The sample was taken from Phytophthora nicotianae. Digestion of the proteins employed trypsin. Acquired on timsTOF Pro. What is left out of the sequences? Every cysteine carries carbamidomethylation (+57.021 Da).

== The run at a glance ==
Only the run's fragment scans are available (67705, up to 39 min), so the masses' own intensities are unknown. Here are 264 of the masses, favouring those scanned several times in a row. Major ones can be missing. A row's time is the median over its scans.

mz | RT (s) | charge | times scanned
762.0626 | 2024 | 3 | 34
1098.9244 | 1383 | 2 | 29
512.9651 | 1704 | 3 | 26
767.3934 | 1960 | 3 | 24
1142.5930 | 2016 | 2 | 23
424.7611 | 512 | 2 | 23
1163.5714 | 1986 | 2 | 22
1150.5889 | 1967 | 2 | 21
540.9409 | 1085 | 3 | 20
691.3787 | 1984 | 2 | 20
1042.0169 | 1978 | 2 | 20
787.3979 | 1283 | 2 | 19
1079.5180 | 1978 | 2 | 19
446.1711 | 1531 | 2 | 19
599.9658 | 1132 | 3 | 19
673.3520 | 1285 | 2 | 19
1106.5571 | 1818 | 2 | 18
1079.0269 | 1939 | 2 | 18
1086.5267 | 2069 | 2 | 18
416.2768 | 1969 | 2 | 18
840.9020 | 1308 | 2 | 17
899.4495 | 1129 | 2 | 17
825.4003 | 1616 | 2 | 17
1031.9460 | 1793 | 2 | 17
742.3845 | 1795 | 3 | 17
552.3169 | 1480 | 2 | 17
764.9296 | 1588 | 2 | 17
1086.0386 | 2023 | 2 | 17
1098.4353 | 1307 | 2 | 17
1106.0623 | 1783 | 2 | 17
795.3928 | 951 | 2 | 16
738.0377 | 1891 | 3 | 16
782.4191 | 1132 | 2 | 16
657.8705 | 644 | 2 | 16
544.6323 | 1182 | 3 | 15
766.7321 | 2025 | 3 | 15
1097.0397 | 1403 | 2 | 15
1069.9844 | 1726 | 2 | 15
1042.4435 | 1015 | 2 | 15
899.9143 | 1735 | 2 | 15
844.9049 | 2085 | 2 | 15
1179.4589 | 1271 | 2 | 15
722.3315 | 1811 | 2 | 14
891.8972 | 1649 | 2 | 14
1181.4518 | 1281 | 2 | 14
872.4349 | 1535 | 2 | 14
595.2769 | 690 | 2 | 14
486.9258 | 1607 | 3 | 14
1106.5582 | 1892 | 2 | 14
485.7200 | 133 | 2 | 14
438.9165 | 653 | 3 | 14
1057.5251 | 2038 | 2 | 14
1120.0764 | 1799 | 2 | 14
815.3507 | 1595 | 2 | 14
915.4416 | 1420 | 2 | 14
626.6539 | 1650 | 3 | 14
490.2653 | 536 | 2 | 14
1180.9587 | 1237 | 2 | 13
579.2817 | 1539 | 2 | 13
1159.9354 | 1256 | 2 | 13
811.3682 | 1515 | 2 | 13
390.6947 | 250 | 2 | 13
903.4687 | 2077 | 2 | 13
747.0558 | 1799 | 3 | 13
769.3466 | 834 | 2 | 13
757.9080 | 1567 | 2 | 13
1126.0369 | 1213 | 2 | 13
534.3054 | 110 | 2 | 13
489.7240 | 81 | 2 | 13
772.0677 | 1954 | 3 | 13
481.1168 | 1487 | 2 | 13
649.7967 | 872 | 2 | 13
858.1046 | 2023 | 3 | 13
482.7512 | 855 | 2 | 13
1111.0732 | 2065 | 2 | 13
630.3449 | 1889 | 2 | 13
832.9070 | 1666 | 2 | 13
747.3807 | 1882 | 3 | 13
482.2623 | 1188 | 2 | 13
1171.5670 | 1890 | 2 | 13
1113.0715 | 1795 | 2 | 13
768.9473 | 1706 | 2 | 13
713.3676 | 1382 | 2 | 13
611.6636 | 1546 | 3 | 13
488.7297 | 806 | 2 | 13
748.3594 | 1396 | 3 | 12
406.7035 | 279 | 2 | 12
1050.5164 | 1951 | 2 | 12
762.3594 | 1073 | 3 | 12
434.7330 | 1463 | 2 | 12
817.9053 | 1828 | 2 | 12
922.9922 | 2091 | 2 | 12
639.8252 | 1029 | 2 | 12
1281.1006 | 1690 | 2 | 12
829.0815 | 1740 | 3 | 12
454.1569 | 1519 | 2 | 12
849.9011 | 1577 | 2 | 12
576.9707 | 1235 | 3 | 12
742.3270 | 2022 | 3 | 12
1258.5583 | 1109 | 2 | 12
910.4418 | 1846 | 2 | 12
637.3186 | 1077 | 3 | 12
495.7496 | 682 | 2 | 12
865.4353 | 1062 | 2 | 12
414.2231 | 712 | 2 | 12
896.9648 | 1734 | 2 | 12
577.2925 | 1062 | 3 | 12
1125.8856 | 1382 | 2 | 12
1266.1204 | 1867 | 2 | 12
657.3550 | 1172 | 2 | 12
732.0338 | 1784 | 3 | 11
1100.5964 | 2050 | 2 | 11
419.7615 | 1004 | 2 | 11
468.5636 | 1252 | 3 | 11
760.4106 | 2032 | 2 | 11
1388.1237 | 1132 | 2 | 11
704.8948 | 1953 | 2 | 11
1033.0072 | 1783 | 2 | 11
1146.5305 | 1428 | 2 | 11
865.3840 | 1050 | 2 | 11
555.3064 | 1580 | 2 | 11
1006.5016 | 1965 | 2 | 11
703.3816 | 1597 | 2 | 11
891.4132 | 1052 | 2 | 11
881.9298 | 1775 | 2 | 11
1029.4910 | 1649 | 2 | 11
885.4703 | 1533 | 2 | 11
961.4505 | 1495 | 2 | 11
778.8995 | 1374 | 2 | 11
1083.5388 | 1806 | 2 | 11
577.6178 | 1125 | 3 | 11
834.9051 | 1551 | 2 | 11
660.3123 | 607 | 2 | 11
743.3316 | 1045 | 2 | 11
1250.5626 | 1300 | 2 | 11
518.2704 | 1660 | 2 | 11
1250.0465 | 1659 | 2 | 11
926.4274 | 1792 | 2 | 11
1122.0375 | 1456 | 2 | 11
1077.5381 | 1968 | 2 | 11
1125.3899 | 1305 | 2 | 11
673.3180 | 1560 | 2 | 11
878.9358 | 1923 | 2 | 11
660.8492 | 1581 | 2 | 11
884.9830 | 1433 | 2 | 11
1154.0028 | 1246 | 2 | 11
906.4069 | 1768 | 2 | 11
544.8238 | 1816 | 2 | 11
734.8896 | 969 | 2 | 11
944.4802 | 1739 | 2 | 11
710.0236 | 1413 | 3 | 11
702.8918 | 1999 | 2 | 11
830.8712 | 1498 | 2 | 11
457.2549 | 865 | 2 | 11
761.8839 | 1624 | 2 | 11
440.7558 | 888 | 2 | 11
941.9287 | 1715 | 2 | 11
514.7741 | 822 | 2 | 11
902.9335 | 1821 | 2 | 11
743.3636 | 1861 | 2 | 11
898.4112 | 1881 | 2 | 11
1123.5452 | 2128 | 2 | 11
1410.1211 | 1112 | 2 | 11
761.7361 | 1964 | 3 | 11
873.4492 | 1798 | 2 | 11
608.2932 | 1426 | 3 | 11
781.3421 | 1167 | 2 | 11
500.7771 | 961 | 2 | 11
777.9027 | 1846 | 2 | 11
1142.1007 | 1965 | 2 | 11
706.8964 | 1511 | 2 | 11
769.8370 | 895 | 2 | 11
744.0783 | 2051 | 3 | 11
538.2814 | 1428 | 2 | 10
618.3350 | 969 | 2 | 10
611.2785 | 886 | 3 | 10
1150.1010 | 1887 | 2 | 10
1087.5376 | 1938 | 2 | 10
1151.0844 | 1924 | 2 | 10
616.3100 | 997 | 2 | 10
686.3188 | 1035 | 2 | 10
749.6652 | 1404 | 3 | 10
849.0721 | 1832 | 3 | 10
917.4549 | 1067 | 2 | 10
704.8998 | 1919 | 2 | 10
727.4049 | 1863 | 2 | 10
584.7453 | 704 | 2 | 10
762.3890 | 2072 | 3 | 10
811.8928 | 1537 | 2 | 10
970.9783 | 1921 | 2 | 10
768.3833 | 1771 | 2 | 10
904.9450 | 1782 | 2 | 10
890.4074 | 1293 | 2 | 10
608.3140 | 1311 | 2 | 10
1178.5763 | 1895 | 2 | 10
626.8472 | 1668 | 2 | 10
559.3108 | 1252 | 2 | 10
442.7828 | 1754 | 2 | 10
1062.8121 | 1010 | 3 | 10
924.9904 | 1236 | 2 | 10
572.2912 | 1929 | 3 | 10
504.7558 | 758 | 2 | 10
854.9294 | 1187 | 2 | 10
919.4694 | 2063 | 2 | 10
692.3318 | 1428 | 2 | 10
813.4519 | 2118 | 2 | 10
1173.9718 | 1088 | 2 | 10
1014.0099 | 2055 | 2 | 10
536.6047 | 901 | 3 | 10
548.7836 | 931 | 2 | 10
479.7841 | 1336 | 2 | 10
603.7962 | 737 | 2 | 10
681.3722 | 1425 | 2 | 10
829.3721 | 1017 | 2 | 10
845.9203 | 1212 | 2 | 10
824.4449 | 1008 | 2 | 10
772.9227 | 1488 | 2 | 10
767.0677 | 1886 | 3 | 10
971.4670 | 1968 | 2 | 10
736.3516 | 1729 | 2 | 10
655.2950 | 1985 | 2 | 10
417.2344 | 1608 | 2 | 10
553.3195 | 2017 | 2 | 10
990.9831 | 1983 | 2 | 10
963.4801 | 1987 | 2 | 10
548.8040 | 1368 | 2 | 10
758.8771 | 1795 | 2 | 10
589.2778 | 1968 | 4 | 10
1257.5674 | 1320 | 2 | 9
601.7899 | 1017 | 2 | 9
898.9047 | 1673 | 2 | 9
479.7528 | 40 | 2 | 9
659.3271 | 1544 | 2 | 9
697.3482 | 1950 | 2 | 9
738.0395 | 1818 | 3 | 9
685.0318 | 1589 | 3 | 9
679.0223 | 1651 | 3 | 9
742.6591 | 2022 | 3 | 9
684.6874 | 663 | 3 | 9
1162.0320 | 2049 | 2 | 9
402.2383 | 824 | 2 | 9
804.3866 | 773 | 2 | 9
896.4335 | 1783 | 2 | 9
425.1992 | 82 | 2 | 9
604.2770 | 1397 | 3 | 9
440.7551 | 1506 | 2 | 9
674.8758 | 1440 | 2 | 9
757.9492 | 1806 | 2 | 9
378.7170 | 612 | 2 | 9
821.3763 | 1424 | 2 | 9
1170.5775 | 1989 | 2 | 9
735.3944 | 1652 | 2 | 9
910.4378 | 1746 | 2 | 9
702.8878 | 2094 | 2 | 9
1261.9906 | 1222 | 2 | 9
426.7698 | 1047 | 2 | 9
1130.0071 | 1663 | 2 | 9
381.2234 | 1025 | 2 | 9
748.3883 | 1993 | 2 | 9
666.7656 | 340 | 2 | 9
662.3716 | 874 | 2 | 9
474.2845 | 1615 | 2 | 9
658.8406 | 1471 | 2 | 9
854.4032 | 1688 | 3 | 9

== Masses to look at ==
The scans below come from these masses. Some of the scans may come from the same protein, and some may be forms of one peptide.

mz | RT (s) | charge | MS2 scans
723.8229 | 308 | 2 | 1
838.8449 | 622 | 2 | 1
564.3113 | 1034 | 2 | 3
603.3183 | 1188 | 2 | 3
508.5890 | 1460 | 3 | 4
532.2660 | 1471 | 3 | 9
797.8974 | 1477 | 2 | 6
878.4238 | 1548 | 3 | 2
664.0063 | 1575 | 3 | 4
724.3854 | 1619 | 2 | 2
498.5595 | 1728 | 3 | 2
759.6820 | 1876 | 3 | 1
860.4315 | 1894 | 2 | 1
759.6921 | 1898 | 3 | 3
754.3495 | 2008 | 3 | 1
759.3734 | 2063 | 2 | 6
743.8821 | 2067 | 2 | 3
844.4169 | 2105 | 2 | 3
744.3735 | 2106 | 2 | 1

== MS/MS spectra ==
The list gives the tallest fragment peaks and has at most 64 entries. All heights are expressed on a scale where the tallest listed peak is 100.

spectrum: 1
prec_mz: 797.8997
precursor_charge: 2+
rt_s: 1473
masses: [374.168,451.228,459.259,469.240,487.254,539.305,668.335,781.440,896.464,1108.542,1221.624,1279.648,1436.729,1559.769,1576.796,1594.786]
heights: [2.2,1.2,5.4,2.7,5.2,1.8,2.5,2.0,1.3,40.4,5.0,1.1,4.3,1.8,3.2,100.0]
Call: ASTGGIPDDLEHAVGR [0.90]
From: Cytochrome c oxidase subunit 5B (AM587_10000593, W2K8H5)
Annotated peaks:
374.168: b(5)
451.228: int(LEHA)
459.259: a(6)
469.240: b(6)-H2O
487.254: b(6)
539.305: y(5)
781.440: y(7)
896.464: y(8)
1108.542: y(10)
1221.624: y(11)
1436.729: y(14)
1594.786: parent

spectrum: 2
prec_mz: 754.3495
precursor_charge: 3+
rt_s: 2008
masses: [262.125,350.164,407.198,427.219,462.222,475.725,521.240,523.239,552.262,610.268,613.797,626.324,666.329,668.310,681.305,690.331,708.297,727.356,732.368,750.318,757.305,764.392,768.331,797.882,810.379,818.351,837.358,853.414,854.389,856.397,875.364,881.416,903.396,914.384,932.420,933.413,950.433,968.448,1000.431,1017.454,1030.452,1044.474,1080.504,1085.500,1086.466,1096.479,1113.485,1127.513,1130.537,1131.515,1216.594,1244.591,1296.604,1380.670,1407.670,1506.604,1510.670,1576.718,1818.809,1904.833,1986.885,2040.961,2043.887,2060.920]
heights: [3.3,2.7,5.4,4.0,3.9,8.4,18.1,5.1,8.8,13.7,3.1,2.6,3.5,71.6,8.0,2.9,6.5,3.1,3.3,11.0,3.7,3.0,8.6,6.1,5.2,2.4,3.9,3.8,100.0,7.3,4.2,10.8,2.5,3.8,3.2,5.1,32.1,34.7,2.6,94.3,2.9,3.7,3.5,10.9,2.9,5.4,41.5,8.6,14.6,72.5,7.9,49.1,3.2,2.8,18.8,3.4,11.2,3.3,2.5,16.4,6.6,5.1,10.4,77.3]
Call: TVGVSHNDASYLYWFNMEK [0.99]
From: Cytochrome c oxidase subunit 5B (AM587_10000593, W2K8H5)
Annotated peaks:
407.198: y(3)
475.725: b(10)-H2O++
521.240: y(4)
613.797: b(12)-H2O++
668.310: y(5)
810.379: b(8)
837.358: y(6)-NH3
853.414: a(9)
854.389: y(6)
881.416: b(9)
950.433: b(10)-H2O
968.448: b(10)
1000.431: y(7)-NH3
1017.454: y(7)
1080.504: y(18)++
1130.537: y(8)
1131.515: b(11)
1216.594: a(12)
1244.591: b(12)
1407.670: b(13)
1576.718: b(14)-NH3
1904.833: y(15)
1986.885: y(16)-NH3
2043.887: y(17)-NH3
2060.920: y(17)

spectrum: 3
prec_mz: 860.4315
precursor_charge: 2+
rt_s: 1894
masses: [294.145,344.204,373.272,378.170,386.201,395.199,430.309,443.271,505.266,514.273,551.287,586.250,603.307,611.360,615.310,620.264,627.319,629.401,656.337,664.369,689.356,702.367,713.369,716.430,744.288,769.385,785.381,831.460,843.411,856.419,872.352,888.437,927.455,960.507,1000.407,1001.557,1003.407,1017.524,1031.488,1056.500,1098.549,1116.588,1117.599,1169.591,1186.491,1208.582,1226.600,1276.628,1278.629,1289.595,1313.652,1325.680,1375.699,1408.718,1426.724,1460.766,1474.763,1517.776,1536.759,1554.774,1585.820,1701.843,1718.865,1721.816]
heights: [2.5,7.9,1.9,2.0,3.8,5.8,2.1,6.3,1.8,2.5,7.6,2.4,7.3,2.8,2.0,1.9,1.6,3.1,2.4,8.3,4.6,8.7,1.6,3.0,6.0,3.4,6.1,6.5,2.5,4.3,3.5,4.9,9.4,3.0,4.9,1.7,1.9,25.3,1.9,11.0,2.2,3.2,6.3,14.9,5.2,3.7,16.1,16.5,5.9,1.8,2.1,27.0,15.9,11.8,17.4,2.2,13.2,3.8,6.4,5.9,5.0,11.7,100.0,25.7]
Call: ERQELEAAEIGVTQF [0.99]
From: Cytochrome c oxidase subunit 5B (AM587_10000593, W2K8H5)
Annotated peaks:
294.145: y(2)
378.170: y(3)-NH3
395.199: y(3)
551.287: y(5)
656.337: b(5)
664.369: y(6)
769.385: b(14)-NH3++
785.381: b(6)
856.419: b(7)
927.455: b(8)
1056.500: b(9)
1169.591: b(10)
1208.582: b(11)-H2O
1226.600: b(11)
1325.680: b(12)
1408.718: b(13)-H2O
1426.724: b(13)
1536.759: b(14)-H2O
1554.774: b(14)

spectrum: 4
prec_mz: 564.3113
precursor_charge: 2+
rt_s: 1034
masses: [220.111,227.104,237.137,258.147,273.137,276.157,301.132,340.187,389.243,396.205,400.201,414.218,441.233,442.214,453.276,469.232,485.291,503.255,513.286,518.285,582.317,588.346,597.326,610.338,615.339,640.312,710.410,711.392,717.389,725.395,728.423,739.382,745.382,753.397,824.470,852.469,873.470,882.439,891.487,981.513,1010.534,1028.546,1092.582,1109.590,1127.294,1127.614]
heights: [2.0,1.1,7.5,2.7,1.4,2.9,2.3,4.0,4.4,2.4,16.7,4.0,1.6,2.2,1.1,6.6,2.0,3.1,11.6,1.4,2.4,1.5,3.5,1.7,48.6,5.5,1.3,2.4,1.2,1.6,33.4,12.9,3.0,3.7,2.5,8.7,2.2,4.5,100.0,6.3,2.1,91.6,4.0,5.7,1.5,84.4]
Call: VHYLPEIEK [0.99]
From: Cytochrome c oxidase subunit 5B (AM587_10000593, W2K8H5)
Annotated peaks:
227.104: int(PE)
237.137: b(2)
258.147: y(2)-H2O
273.137: int(HY-CO)
276.157: y(2)
301.132: int(HY)
340.187: int(LPE)
389.243: y(3)
400.201: b(3)
414.218: int(HYL)
453.276: int(LPEI)
469.232: int(PEIE)
485.291: a(4)
503.255: int(YLPE)
513.286: b(4)
518.285: y(4)
597.326: y(5)-H2O
610.338: b(5)
615.339: y(5)
710.410: y(6)-H2O
711.392: y(6)-NH3
728.423: y(6)
739.382: b(6)
824.470: a(7)
852.469: b(7)
873.470: y(7)-H2O
891.487: y(7)
981.513: b(8)
1010.534: y(8)-H2O
1028.546: y(8)
1127.614: parent

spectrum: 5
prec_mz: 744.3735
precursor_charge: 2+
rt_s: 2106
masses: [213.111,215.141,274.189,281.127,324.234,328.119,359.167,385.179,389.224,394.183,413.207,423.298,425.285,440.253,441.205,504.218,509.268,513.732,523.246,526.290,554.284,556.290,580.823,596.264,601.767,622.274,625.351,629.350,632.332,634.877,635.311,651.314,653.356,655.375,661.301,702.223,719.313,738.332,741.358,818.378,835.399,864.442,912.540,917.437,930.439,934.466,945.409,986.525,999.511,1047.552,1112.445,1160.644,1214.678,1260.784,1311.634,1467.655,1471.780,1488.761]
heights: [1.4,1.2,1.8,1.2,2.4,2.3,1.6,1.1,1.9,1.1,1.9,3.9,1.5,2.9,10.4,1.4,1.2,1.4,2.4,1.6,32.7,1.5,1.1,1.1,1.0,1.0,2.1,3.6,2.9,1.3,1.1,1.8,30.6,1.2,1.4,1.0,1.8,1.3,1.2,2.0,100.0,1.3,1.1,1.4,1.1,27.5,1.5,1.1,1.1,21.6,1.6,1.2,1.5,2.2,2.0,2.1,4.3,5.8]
Call: DDPILVPSFN(deam)DVR [0.95]
From: Cytochrome c oxidase subunit 5B (AM587_10000593, W2K8H5)
Annotated peaks:
274.189: y(2)
328.119: b(3)
413.207: a(4)
423.298: int(PILV)
441.205: b(4)
526.290: a(5)
554.284: b(5)
580.823: y(10)++
629.350: y(11)++
651.314: y(5)
653.356: b(6)
818.378: y(7)-NH3
835.399: y(7)
917.437: y(8)-NH3
934.466: y(8)
1047.552: y(9)
1160.644: y(10)

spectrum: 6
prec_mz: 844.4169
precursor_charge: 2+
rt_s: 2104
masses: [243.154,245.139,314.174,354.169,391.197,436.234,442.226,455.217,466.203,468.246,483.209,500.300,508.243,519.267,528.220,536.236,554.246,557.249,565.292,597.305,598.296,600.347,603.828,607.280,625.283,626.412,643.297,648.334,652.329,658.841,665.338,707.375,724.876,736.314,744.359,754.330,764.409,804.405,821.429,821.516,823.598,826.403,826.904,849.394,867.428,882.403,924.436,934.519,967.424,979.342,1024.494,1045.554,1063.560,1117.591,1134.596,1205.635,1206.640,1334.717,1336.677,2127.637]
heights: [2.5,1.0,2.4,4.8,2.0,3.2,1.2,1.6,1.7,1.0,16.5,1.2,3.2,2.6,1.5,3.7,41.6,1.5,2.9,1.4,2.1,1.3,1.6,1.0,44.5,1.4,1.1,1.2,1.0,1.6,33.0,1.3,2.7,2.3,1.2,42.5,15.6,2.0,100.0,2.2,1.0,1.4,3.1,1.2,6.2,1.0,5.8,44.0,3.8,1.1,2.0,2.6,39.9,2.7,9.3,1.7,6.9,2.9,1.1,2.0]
Call: (pyro)-QELEAAEIGVTQFNR [0.99]
From: Cytochrome c oxidase subunit 5B (AM587_10000593, W2K8H5)
Annotated peaks:
314.174: int(LEA)
354.169: b(3)
436.234: y(3)
455.217: a(4)
483.209: b(4)
536.236: b(5)-H2O
554.246: b(5)
607.280: b(6)-H2O
625.283: b(6)
658.841: y(12)-H2O++
665.338: y(5)
736.314: b(7)-H2O
754.330: b(7)
764.409: y(6)
804.405: y(7)-NH3
821.429: y(7)
849.394: b(8)-H2O
867.428: b(8)
924.436: b(9)
934.519: y(8)
1045.554: y(9)-H2O
1063.560: y(9)
1134.596: y(10)
1205.635: y(11)

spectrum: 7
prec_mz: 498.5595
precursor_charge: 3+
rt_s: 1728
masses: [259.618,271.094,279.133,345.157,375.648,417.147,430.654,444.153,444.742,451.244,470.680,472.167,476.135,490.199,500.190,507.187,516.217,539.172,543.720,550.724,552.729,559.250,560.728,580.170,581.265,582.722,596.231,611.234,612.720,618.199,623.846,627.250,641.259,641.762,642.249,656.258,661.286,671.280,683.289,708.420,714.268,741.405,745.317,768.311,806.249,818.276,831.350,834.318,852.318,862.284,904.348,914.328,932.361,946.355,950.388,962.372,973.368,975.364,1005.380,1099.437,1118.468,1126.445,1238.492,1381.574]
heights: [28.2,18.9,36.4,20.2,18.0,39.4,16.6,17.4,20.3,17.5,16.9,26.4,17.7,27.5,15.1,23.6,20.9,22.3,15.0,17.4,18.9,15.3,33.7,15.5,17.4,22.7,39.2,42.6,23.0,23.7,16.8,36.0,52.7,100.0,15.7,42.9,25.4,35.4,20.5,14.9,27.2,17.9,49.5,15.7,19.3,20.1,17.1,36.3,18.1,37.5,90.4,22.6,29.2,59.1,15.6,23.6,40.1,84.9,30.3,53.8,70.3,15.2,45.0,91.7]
Call: no peptide assigned

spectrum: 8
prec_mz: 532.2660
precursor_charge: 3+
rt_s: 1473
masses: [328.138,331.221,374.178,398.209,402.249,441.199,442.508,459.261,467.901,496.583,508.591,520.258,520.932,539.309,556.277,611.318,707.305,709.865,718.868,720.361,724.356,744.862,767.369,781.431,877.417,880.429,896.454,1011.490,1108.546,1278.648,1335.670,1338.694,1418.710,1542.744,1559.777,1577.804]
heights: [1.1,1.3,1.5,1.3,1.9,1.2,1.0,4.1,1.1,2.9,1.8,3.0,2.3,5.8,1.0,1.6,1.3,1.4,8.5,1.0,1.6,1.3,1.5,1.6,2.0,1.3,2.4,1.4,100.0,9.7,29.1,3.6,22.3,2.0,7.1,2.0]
Same neutral mass as scan 1, in a different charge state and at about the same time. Recurring here: that scan's y(5), y(7), y(8) and y(10).
Call: ASTGGIPDDLEHAVGR [0.99]
From: Cytochrome c oxidase subunit 5B (AM587_10000593, W2K8H5)
Annotated peaks:
402.249: y(4)
441.199: int(IPDD)
508.591: y(15)+++
539.309: y(5)
611.318: y(11)++
707.305: int(PDDLEH)
709.865: y(14)-H2O++
718.868: y(14)++
781.431: y(7)
896.454: y(8)
1011.490: y(9)
1108.546: y(10)
1278.648: y(12)
1335.670: y(13)
1418.710: y(14)-H2O

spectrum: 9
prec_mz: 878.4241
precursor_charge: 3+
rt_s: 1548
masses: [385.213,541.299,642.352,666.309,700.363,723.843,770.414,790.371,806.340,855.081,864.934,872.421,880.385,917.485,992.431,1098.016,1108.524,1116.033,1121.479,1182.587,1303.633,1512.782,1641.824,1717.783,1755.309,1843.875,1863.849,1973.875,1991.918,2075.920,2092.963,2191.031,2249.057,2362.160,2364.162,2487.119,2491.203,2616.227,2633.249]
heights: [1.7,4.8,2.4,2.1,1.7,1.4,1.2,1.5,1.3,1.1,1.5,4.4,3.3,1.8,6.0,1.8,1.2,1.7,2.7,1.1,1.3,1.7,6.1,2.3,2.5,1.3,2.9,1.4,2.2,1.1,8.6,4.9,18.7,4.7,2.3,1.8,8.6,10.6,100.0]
Call: AAEIGVTQFNRDPLESDENQGNTK [0.99]
From: Cytochrome c oxidase subunit 5B (AM587_10000593, W2K8H5)
Annotated peaks:
385.213: b(4)
541.299: b(6)
642.352: b(7)
666.309: y(12)++
700.363: b(13)++
770.414: b(8)
790.371: y(7)
864.934: b(16)++
872.421: parent-H2O+++
917.485: b(9)
992.431: y(9)
1116.033: y(20)-H2O++
1121.479: y(10)
1512.782: b(14)
1641.824: b(15)
1843.875: b(17)
1863.849: y(16)
1973.875: y(17)-H2O
1991.918: y(17)
2075.920: y(18)-NH3
2092.963: y(18)
2249.057: y(20)
2362.160: y(21)
2487.119: b(23)
2491.203: y(22)
2633.249: parent

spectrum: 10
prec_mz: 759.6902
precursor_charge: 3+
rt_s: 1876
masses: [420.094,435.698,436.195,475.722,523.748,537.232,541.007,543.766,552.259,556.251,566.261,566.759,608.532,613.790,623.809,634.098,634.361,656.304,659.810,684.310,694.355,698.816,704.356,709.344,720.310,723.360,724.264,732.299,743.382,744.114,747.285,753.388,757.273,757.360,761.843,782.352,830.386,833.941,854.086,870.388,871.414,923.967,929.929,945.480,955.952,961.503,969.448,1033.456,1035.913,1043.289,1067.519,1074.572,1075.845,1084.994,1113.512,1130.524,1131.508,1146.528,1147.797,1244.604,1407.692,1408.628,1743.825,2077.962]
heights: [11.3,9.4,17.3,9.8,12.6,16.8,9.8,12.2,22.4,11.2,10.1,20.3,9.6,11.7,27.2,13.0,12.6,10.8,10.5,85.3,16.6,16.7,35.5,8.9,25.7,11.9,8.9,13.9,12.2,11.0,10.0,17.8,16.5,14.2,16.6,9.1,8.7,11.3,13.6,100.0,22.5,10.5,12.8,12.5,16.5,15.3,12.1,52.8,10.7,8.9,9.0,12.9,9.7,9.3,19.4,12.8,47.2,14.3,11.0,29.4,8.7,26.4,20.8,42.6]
Compared with scan 2, this peptide measures about 16.02 Da heavier. Shared peaks include that scan's b(11), b(12) and b(13). Moved by the same mass: scan 2's y(7) to 1033.456.
Call: TVGVSHNDASYLYWFNM(ox)EK [0.90]
From: Cytochrome c oxidase subunit 5B (AM587_10000593, W2K8H5)
Annotated peaks:
435.698: y(6)++
475.722: b(10)-H2O++
537.232: y(4)
566.261: b(11)++
613.790: b(12)-H2O++
684.310: y(5)
698.816: y(10)++
870.388: y(6)
969.448: y(7)-CH4SO
1033.456: y(7)
1113.512: b(11)-H2O
1131.508: b(11)
1146.528: y(8)
1244.604: b(12)
1407.692: b(13)

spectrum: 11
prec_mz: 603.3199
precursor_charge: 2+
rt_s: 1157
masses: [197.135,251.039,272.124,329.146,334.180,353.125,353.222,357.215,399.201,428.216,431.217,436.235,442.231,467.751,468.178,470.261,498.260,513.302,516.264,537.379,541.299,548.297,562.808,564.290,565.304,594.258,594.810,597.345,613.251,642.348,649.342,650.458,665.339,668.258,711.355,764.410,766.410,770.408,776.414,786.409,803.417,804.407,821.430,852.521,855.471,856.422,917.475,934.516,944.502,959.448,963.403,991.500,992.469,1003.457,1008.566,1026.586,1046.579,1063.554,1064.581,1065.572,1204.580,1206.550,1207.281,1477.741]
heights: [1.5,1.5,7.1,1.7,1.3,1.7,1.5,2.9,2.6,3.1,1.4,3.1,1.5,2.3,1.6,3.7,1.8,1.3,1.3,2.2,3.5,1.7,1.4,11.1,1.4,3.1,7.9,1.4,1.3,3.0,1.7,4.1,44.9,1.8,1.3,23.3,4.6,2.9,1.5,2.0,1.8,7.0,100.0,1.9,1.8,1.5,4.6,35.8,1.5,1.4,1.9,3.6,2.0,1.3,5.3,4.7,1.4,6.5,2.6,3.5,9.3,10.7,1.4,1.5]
Compared with scan 9, the neutral mass is about 1427.63 Da lighter. The peaks in common include that scan's b(6), b(7), b(8) and b(9). Moved by the same mass: scan 9's y(16) to 436.235 (y(3) here), y(17) to 564.290 (y(4) here), y(18) to 665.339 (y(5) here), y(20) to 821.430 (y(7) here), y(21) to 934.516 (y(8) here).
Call: AAEIGVTQFNR [0.99]
From: Cytochrome c oxidase subunit 5B (AM587_10000593, W2K8H5)
Annotated peaks:
272.124: b(3)
436.235: y(3)
442.231: b(5)
513.302: a(6)
541.299: b(6)
564.290: y(4)
594.810: parent-NH3++
642.348: b(7)
665.339: y(5)
764.410: y(6)
770.408: b(8)
803.417: y(7)-H2O
804.407: y(7)-NH3
821.430: y(7)
917.475: b(9)
934.516: y(8)
1063.554: y(9)

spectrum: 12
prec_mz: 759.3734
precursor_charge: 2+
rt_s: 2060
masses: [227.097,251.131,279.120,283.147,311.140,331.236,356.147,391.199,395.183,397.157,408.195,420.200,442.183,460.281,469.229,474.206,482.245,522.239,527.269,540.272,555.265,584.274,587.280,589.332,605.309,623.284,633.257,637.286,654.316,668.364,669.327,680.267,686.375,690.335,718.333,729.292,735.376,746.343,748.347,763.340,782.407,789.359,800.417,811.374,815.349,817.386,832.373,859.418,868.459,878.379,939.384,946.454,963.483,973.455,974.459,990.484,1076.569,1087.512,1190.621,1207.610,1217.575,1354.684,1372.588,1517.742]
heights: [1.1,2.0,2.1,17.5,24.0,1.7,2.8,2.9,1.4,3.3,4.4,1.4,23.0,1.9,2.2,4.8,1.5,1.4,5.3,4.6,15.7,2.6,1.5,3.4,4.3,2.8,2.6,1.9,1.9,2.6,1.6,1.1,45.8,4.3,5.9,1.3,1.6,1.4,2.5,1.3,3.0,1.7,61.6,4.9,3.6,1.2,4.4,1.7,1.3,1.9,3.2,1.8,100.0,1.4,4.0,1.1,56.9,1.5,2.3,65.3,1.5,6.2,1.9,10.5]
Call: YFMLYNPEELAK [0.99]
From: Cytochrome c oxidase subunit 5B (AM587_10000593, W2K8H5)
Annotated peaks:
279.120: int(FM)
283.147: a(2)
311.140: b(2)
331.236: y(3)
356.147: int(PEE)
391.199: int(LYN)
408.195: int(MLY)
442.183: b(3)
460.281: y(4)
469.229: int(PEEL)
482.245: y(8)++
522.239: int(MLYN)
527.269: a(4)
540.272: int(PEELA)
555.265: b(4)
668.364: y(6)-H2O
669.327: y(11)-NH3++
686.375: y(6)
690.335: a(5)
718.333: b(5)
782.407: y(7)-H2O
800.417: y(7)
815.349: b(6)-NH3
832.373: b(6)
946.454: y(8)-NH3
963.483: y(8)
1076.569: y(9)
1207.610: y(10)
1354.684: y(11)
1517.742: parent

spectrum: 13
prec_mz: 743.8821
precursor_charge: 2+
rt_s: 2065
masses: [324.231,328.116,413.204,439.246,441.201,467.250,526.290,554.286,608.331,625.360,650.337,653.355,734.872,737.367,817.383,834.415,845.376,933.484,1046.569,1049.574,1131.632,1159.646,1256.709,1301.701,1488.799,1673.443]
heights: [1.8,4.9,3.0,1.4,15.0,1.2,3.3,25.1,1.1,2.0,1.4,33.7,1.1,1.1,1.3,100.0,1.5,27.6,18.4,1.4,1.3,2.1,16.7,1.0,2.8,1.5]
Against scan 5, the neutral mass is about 0.98 Da lighter. Shared peaks include that scan's b(3), b(4), b(5) and b(6). Moved by the same mass: scan 5's y(7) to 834.415, y(8) to 933.484, y(9) to 1046.569, y(10) to 1159.646.
Call: DDPILVPSFNDVR [0.99]
From: Cytochrome c oxidase subunit 5B (AM587_10000593, W2K8H5)
Annotated peaks:
324.231: int(PIL)
328.116: b(3)
413.204: a(4)
441.201: b(4)
467.250: y(8)++
526.290: a(5)
554.286: b(5)
625.360: a(6)
653.355: b(6)
737.367: y(6)
817.383: y(7)-NH3
834.415: y(7)
933.484: y(8)
1046.569: y(9)
1159.646: y(10)
1256.709: y(11)

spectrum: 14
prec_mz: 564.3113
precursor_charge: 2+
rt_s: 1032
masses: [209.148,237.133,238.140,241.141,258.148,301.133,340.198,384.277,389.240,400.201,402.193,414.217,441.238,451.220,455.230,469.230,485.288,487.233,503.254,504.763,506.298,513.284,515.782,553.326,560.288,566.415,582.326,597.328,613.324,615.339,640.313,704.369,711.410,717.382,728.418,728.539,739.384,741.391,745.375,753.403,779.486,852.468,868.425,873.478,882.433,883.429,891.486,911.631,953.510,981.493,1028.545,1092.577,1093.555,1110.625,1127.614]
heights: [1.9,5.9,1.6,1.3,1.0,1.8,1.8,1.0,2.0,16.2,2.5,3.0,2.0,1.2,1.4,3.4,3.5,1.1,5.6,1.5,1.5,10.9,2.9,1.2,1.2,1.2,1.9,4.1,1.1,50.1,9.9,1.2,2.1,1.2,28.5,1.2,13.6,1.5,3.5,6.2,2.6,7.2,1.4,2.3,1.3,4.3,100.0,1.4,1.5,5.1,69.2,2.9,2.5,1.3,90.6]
Same precursor as scan 4 and at about the same time. Recurring here: scan 4's b(6), b(7), b(8), y(3), y(5), y(6), y(7) and y(8).
Call: VHYLPEIEK [0.99]
From: Cytochrome c oxidase subunit 5B (AM587_10000593, W2K8H5)
Annotated peaks:
237.133: b(2)
258.148: y(2)-H2O
301.133: int(HY)
389.240: y(3)
400.201: b(3)
414.217: int(HYL)
469.230: int(PEIE)
485.288: a(4)
503.254: int(YLPE)
513.284: b(4)
597.328: y(5)-H2O
615.339: y(5)
728.418: y(6)
739.384: b(6)
852.468: b(7)
873.478: y(7)-H2O
891.486: y(7)
953.510: a(8)
981.493: b(8)
1028.545: y(8)
1127.614: parent

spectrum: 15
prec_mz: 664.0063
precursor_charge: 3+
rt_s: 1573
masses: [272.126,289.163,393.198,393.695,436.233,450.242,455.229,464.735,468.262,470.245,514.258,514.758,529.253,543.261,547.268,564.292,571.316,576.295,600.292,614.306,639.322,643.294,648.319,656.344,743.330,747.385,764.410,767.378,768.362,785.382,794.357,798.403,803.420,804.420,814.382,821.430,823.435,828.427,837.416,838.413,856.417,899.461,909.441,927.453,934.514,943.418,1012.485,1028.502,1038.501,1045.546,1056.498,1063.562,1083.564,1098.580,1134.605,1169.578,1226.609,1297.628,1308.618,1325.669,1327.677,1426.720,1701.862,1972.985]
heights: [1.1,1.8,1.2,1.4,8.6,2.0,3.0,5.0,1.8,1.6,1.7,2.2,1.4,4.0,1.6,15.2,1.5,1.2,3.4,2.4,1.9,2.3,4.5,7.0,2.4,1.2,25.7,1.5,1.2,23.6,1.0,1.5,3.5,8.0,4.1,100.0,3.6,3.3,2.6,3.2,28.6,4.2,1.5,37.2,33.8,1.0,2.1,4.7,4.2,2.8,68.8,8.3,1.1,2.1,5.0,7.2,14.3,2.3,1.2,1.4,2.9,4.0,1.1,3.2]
Against scan 3, this peptide measures about 270.15 Da heavier. Recurring here: scan 3's b(6), b(7), b(8), b(9), b(10), b(11), b(12) and b(13). Shifted by that mass: scan 3's y(2) to 564.292 (y(4) here), y(5) to 821.430 (y(7) here), y(6) to 934.514 (y(8) here).
Call: ERQELEAAEIGVTQFNR [0.99]
From: Cytochrome c oxidase subunit 5B (AM587_10000593, W2K8H5)
Annotated peaks:
272.126: b(4)++
289.163: y(2)
393.198: b(6)++
436.233: y(3)
455.229: b(8)-H2O++
543.261: b(4)
547.268: y(4)-NH3
564.292: y(4)
576.295: b(10)-H2O++
639.322: b(5)-NH3
648.319: y(5)-NH3
656.344: b(5)
747.385: y(6)-NH3
764.410: y(6)
767.378: b(6)-H2O
768.362: b(6)-NH3
785.382: b(6)
803.420: y(7)-H2O
821.430: y(7)
828.427: a(7)
838.413: b(7)-H2O
856.417: b(7)
899.461: a(8)
909.441: b(8)-H2O
927.453: b(8)
934.514: y(8)
1028.502: a(9)
1038.501: b(9)-H2O
1045.546: y(9)-H2O
1056.498: b(9)
1063.562: y(9)
1134.605: y(10)
1169.578: b(10)
1226.609: b(11)
1325.669: b(12)
1426.720: b(13)
1701.862: b(15)

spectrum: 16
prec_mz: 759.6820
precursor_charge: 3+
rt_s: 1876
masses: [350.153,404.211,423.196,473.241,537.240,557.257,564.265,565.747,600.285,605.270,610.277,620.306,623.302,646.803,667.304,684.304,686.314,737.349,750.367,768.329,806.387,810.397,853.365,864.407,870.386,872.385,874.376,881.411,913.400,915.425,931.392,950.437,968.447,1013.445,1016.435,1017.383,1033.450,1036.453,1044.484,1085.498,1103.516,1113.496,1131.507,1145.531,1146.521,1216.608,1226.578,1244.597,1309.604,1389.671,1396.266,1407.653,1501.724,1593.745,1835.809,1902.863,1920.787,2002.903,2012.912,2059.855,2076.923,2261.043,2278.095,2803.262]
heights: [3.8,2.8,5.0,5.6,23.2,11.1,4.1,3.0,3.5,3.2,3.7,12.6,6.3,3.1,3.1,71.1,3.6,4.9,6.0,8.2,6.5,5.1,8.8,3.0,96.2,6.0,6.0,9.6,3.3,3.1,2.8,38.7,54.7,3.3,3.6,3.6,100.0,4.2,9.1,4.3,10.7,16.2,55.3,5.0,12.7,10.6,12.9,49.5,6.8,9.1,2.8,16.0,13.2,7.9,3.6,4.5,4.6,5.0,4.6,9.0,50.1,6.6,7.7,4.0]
The same precursor as scan 10 and at about the same time. The peaks in common include scan 10's b(11), b(12), y(4), y(5), y(6), y(7) and y(8).
Call: TVGVSHNDASYLYWFNM(ox)EK [0.99]
From: Cytochrome c oxidase subunit 5B (AM587_10000593, W2K8H5)
Annotated peaks:
350.153: int(YW)
423.196: y(3)
473.241: y(4)-CH4SO
537.240: y(4)
557.257: b(11)-H2O++
620.306: y(5)-CH4SO
684.304: y(5)
806.387: y(6)-CH4SO
853.365: y(6)-NH3
870.386: y(6)
881.411: b(9)
950.437: b(10)-H2O
968.447: b(10)
1016.435: y(7)-NH3
1033.450: y(7)
1103.516: a(11)
1113.496: b(11)-H2O
1131.507: b(11)
1146.521: y(8)
1216.608: a(12)
1226.578: b(12)-H2O
1244.597: b(12)
1309.604: y(9)
1389.671: b(13)-H2O
1407.653: b(13)
1593.745: b(14)
1920.787: y(15)
2002.903: y(16)-NH3
2012.912: y(17)-CH4SO
2059.855: y(17)-NH3
2076.923: y(17)

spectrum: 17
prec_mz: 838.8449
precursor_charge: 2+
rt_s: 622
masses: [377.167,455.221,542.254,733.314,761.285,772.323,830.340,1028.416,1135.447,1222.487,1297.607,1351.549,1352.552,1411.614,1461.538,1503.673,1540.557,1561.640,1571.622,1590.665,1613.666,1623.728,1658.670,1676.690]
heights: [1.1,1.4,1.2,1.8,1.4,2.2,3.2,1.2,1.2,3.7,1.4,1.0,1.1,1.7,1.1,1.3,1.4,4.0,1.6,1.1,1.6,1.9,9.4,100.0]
Call: DPLESDENQGNTKDD [0.90]
From: Cytochrome c oxidase subunit 5B (AM587_10000593, W2K8H5)
Annotated peaks:
377.167: y(3)
455.221: b(4)
542.254: b(5)
772.323: b(14)++
830.340: parent-NH3++
1028.416: b(9)
1135.447: y(10)
1222.487: y(11)
1351.549: y(12)
1352.552: y(12) M+1
1411.614: b(13)-NH3
1561.640: y(14)
1676.690: parent

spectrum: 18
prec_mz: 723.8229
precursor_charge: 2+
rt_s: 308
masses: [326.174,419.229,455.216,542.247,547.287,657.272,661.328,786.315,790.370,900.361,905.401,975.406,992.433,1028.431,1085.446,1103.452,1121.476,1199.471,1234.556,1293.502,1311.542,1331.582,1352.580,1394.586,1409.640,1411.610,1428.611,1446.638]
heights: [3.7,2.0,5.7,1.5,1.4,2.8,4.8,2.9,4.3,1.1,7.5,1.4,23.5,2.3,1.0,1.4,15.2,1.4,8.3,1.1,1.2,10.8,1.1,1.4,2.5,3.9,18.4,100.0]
Relative to scan 17, the neutral mass is about 230.04 Da lighter. The peaks in common include scan 17's b(4), b(5) and b(9). Moved by the same mass: that scan's y(10) to 905.401 (y(8) here), y(11) to 992.433 (y(9) here).
Call: DPLESDENQGNTK [0.99]
From: Cytochrome c oxidase subunit 5B (AM587_10000593, W2K8H5)
Annotated peaks:
326.174: b(3)
419.229: y(4)
455.216: b(4)
542.247: b(5)
547.287: y(5)
657.272: b(6)
661.328: y(6)
786.315: b(7)
790.370: y(7)
900.361: b(8)
905.401: y(8)
975.406: y(9)-NH3
992.433: y(9)
1028.431: b(9)
1085.446: b(10)
1103.452: y(10)-H2O
1121.476: y(10)
1199.471: b(11)
1234.556: y(11)
1446.638: parent

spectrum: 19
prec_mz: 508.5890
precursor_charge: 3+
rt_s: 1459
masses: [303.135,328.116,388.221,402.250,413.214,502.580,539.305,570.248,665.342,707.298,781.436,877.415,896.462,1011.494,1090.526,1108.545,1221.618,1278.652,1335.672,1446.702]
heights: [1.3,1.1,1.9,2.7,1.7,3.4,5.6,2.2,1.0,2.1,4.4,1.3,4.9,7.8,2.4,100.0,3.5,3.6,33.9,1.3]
Against scan 8, the neutral mass is about 71.03 Da lighter. The peaks in common include scan 8's y(4), y(5), y(7), y(8), y(9), y(10), y(12) and y(13).
Call: STGGIPDDLEHAVGR [0.99]
From: Cytochrome c oxidase subunit 5B (AM587_10000593, W2K8H5)
Annotated peaks:
303.135: b(4)
328.116: int(PDD)
402.250: y(4)
502.580: parent-H2O+++
539.305: y(5)
570.248: int(PDDLE)
781.436: y(7)
896.462: y(8)
1011.494: y(9)
1090.526: y(10)-H2O
1108.545: y(10)
1221.618: y(11)
1278.652: y(12)
1335.672: y(13)

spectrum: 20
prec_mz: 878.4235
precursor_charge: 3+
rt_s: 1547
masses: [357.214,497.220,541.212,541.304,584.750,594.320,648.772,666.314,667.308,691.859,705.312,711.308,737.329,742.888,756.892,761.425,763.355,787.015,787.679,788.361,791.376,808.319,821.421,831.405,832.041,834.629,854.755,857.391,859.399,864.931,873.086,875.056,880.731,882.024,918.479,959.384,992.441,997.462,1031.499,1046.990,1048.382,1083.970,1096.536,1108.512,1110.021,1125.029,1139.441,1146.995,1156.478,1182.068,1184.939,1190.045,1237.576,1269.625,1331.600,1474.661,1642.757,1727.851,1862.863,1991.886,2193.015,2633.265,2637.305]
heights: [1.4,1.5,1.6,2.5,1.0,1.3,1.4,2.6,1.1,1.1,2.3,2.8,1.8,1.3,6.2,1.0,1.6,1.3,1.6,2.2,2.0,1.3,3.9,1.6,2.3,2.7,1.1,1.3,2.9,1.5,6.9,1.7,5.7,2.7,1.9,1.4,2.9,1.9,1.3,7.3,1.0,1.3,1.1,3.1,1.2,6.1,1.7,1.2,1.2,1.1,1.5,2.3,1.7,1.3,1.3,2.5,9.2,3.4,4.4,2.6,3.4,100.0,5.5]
The same precursor as scan 9 and at about the same time. Recurring here: scan 9's b(6), b(16)++, y(9), y(12)++ and y(17).
Call: AAEIGVTQFNRDPLESDENQGNTK [0.90]
From: Cytochrome c oxidase subunit 5B (AM587_10000593, W2K8H5)
Annotated peaks:
541.304: b(6)
594.320: b(11)++
666.314: y(12)++
756.892: b(14)++
821.421: b(15)++
864.931: b(16)++
992.441: y(9)
1031.499: b(10)
1046.990: y(18)++
1096.536: y(19)++
1125.029: y(20)++
1237.576: y(22)-NH3++
1331.600: y(12)
1991.886: y(17)
2633.265: parent

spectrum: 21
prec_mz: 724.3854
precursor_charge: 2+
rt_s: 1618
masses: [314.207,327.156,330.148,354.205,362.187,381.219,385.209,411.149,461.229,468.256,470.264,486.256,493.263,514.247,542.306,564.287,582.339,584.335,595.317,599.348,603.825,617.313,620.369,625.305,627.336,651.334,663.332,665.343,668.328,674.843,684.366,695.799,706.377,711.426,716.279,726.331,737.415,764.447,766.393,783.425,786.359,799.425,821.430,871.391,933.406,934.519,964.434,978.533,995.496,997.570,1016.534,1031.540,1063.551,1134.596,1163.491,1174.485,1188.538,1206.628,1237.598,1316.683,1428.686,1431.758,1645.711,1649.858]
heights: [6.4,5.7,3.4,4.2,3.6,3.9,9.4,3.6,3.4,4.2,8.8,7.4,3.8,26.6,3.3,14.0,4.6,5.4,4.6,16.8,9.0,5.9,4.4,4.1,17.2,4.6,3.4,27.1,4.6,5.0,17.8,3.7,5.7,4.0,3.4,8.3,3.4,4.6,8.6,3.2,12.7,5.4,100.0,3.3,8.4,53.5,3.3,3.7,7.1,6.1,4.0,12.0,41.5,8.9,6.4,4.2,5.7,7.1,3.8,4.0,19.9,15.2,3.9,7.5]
Compared with scan 11, this peptide measures about 242.13 Da heavier. The peaks in common include that scan's y(4), y(5), y(7), y(8) and y(9). Moved by the same mass: scan 11's b(3) to 514.247 (b(5) here), b(5) to 684.366 (b(7) here), b(6) to 783.425 (b(8) here).
Call: LEAAEIGVTQFNR [0.99]
From: Cytochrome c oxidase subunit 5B (AM587_10000593, W2K8H5)
Annotated peaks:
385.209: b(4)
486.256: a(5)
514.247: b(5)
564.287: y(4)
627.336: b(6)
665.343: y(5)
684.366: b(7)
783.425: b(8)
821.430: y(7)
934.519: y(8)
995.496: b(10)-NH3
1063.551: y(9)
1134.596: y(10)
1316.683: y(12)-H2O

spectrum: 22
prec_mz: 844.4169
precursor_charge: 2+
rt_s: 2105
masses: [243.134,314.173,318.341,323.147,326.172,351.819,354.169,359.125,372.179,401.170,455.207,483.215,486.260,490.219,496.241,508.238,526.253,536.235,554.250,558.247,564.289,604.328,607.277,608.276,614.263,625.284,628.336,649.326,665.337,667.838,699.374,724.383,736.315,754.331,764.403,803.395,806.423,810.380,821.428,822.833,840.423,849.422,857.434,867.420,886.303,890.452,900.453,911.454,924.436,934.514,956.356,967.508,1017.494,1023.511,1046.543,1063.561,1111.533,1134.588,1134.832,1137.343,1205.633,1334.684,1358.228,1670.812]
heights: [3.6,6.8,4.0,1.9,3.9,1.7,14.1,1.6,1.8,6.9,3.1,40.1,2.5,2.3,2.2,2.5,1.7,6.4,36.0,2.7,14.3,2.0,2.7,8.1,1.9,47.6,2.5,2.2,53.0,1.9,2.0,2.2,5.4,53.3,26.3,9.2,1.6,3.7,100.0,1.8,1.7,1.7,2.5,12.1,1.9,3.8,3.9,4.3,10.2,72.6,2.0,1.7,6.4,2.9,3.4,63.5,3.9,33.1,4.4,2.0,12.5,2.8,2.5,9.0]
Same precursor as scan 6 and at about the same time. Recurring here: that scan's b(9), y(5), y(6), y(7), y(8), y(9), y(10) and y(11).
Call: (pyro)-QELEAAEIGVTQFNR [0.99]
From: Cytochrome c oxidase subunit 5B (AM587_10000593, W2K8H5)
Annotated peaks:
243.134: int(EL)
314.173: int(LEA)
326.172: a(3)
354.169: b(3)
372.179: int(ELE)
401.170: int(EAAE)
483.215: b(4)
526.253: a(5)
536.235: b(5)-H2O
554.250: b(5)
564.289: y(4)
607.277: b(6)-H2O
625.284: b(6)
665.337: y(5)
667.838: y(12)++
724.383: y(13)++
736.315: b(7)-H2O
754.331: b(7)
764.403: y(6)
821.428: y(7)
867.420: b(8)
924.436: b(9)
934.514: y(8)
1023.511: b(10)
1046.543: y(9)-NH3
1063.561: y(9)
1134.588: y(10)
1205.633: y(11)
1334.684: y(12)

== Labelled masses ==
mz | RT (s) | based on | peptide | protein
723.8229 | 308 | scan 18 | DPLESDENQGNTK | Cytochrome c oxidase subunit 5B (W2K8H5)
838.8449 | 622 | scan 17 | DPLESDENQGNTKDD | Cytochrome c oxidase subunit 5B (W2K8H5)
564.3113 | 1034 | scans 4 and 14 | VHYLPEIEK | Cytochrome c oxidase subunit 5B (W2K8H5)
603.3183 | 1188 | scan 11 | AAEIGVTQFNR | Cytochrome c oxidase subunit 5B (W2K8H5)
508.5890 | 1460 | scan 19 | STGGIPDDLEHAVGR | Cytochrome c oxidase subunit 5B (W2K8H5)
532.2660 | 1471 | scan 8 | ASTGGIPDDLEHAVGR | Cytochrome c oxidase subunit 5B (W2K8H5)
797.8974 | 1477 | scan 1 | ASTGGIPDDLEHAVGR | Cytochrome c oxidase subunit 5B (W2K8H5)
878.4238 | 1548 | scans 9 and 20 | AAEIGVTQFNRDPLESDENQGNTK | Cytochrome c oxidase subunit 5B (W2K8H5)
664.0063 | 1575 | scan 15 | ERQELEAAEIGVTQFNR | Cytochrome c oxidase subunit 5B (W2K8H5)
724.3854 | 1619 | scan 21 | LEAAEIGVTQFNR | Cytochrome c oxidase subunit 5B (W2K8H5)
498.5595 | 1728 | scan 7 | not assigned | -
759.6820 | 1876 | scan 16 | TVGVSHNDASYLYWFNM(ox)EK | Cytochrome c oxidase subunit 5B (W2K8H5)
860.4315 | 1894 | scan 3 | ERQELEAAEIGVTQF | Cytochrome c oxidase subunit 5B (W2K8H5)
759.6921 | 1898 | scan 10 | TVGVSHNDASYLYWFNM(ox)EK | Cytochrome c oxidase subunit 5B (W2K8H5)
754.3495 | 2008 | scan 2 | TVGVSHNDASYLYWFNMEK | Cytochrome c oxidase subunit 5B (W2K8H5)
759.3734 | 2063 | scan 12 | YFMLYNPEELAK | Cytochrome c oxidase subunit 5B (W2K8H5)
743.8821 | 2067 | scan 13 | DDPILVPSFNDVR | Cytochrome c oxidase subunit 5B (W2K8H5)
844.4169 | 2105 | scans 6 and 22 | (pyro)-QELEAAEIGVTQFNR | Cytochrome c oxidase subunit 5B (W2K8H5)
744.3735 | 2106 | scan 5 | DDPILVPSFN(deam)DVR | Cytochrome c oxidase subunit 5B (W2K8H5)

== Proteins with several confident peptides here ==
- Scans 1, 2, 3, 4, 5, 6, 8, 9, 10, 11, 12, 13, 14, 15, 16, 17, 18, 19, 20, 21 and 22: 14 peptides of Cytochrome c oxidase subunit 5B (AM587_10000593, W2K8H5). These scans cover residues 23-100 and 103-123 of its 133 residues.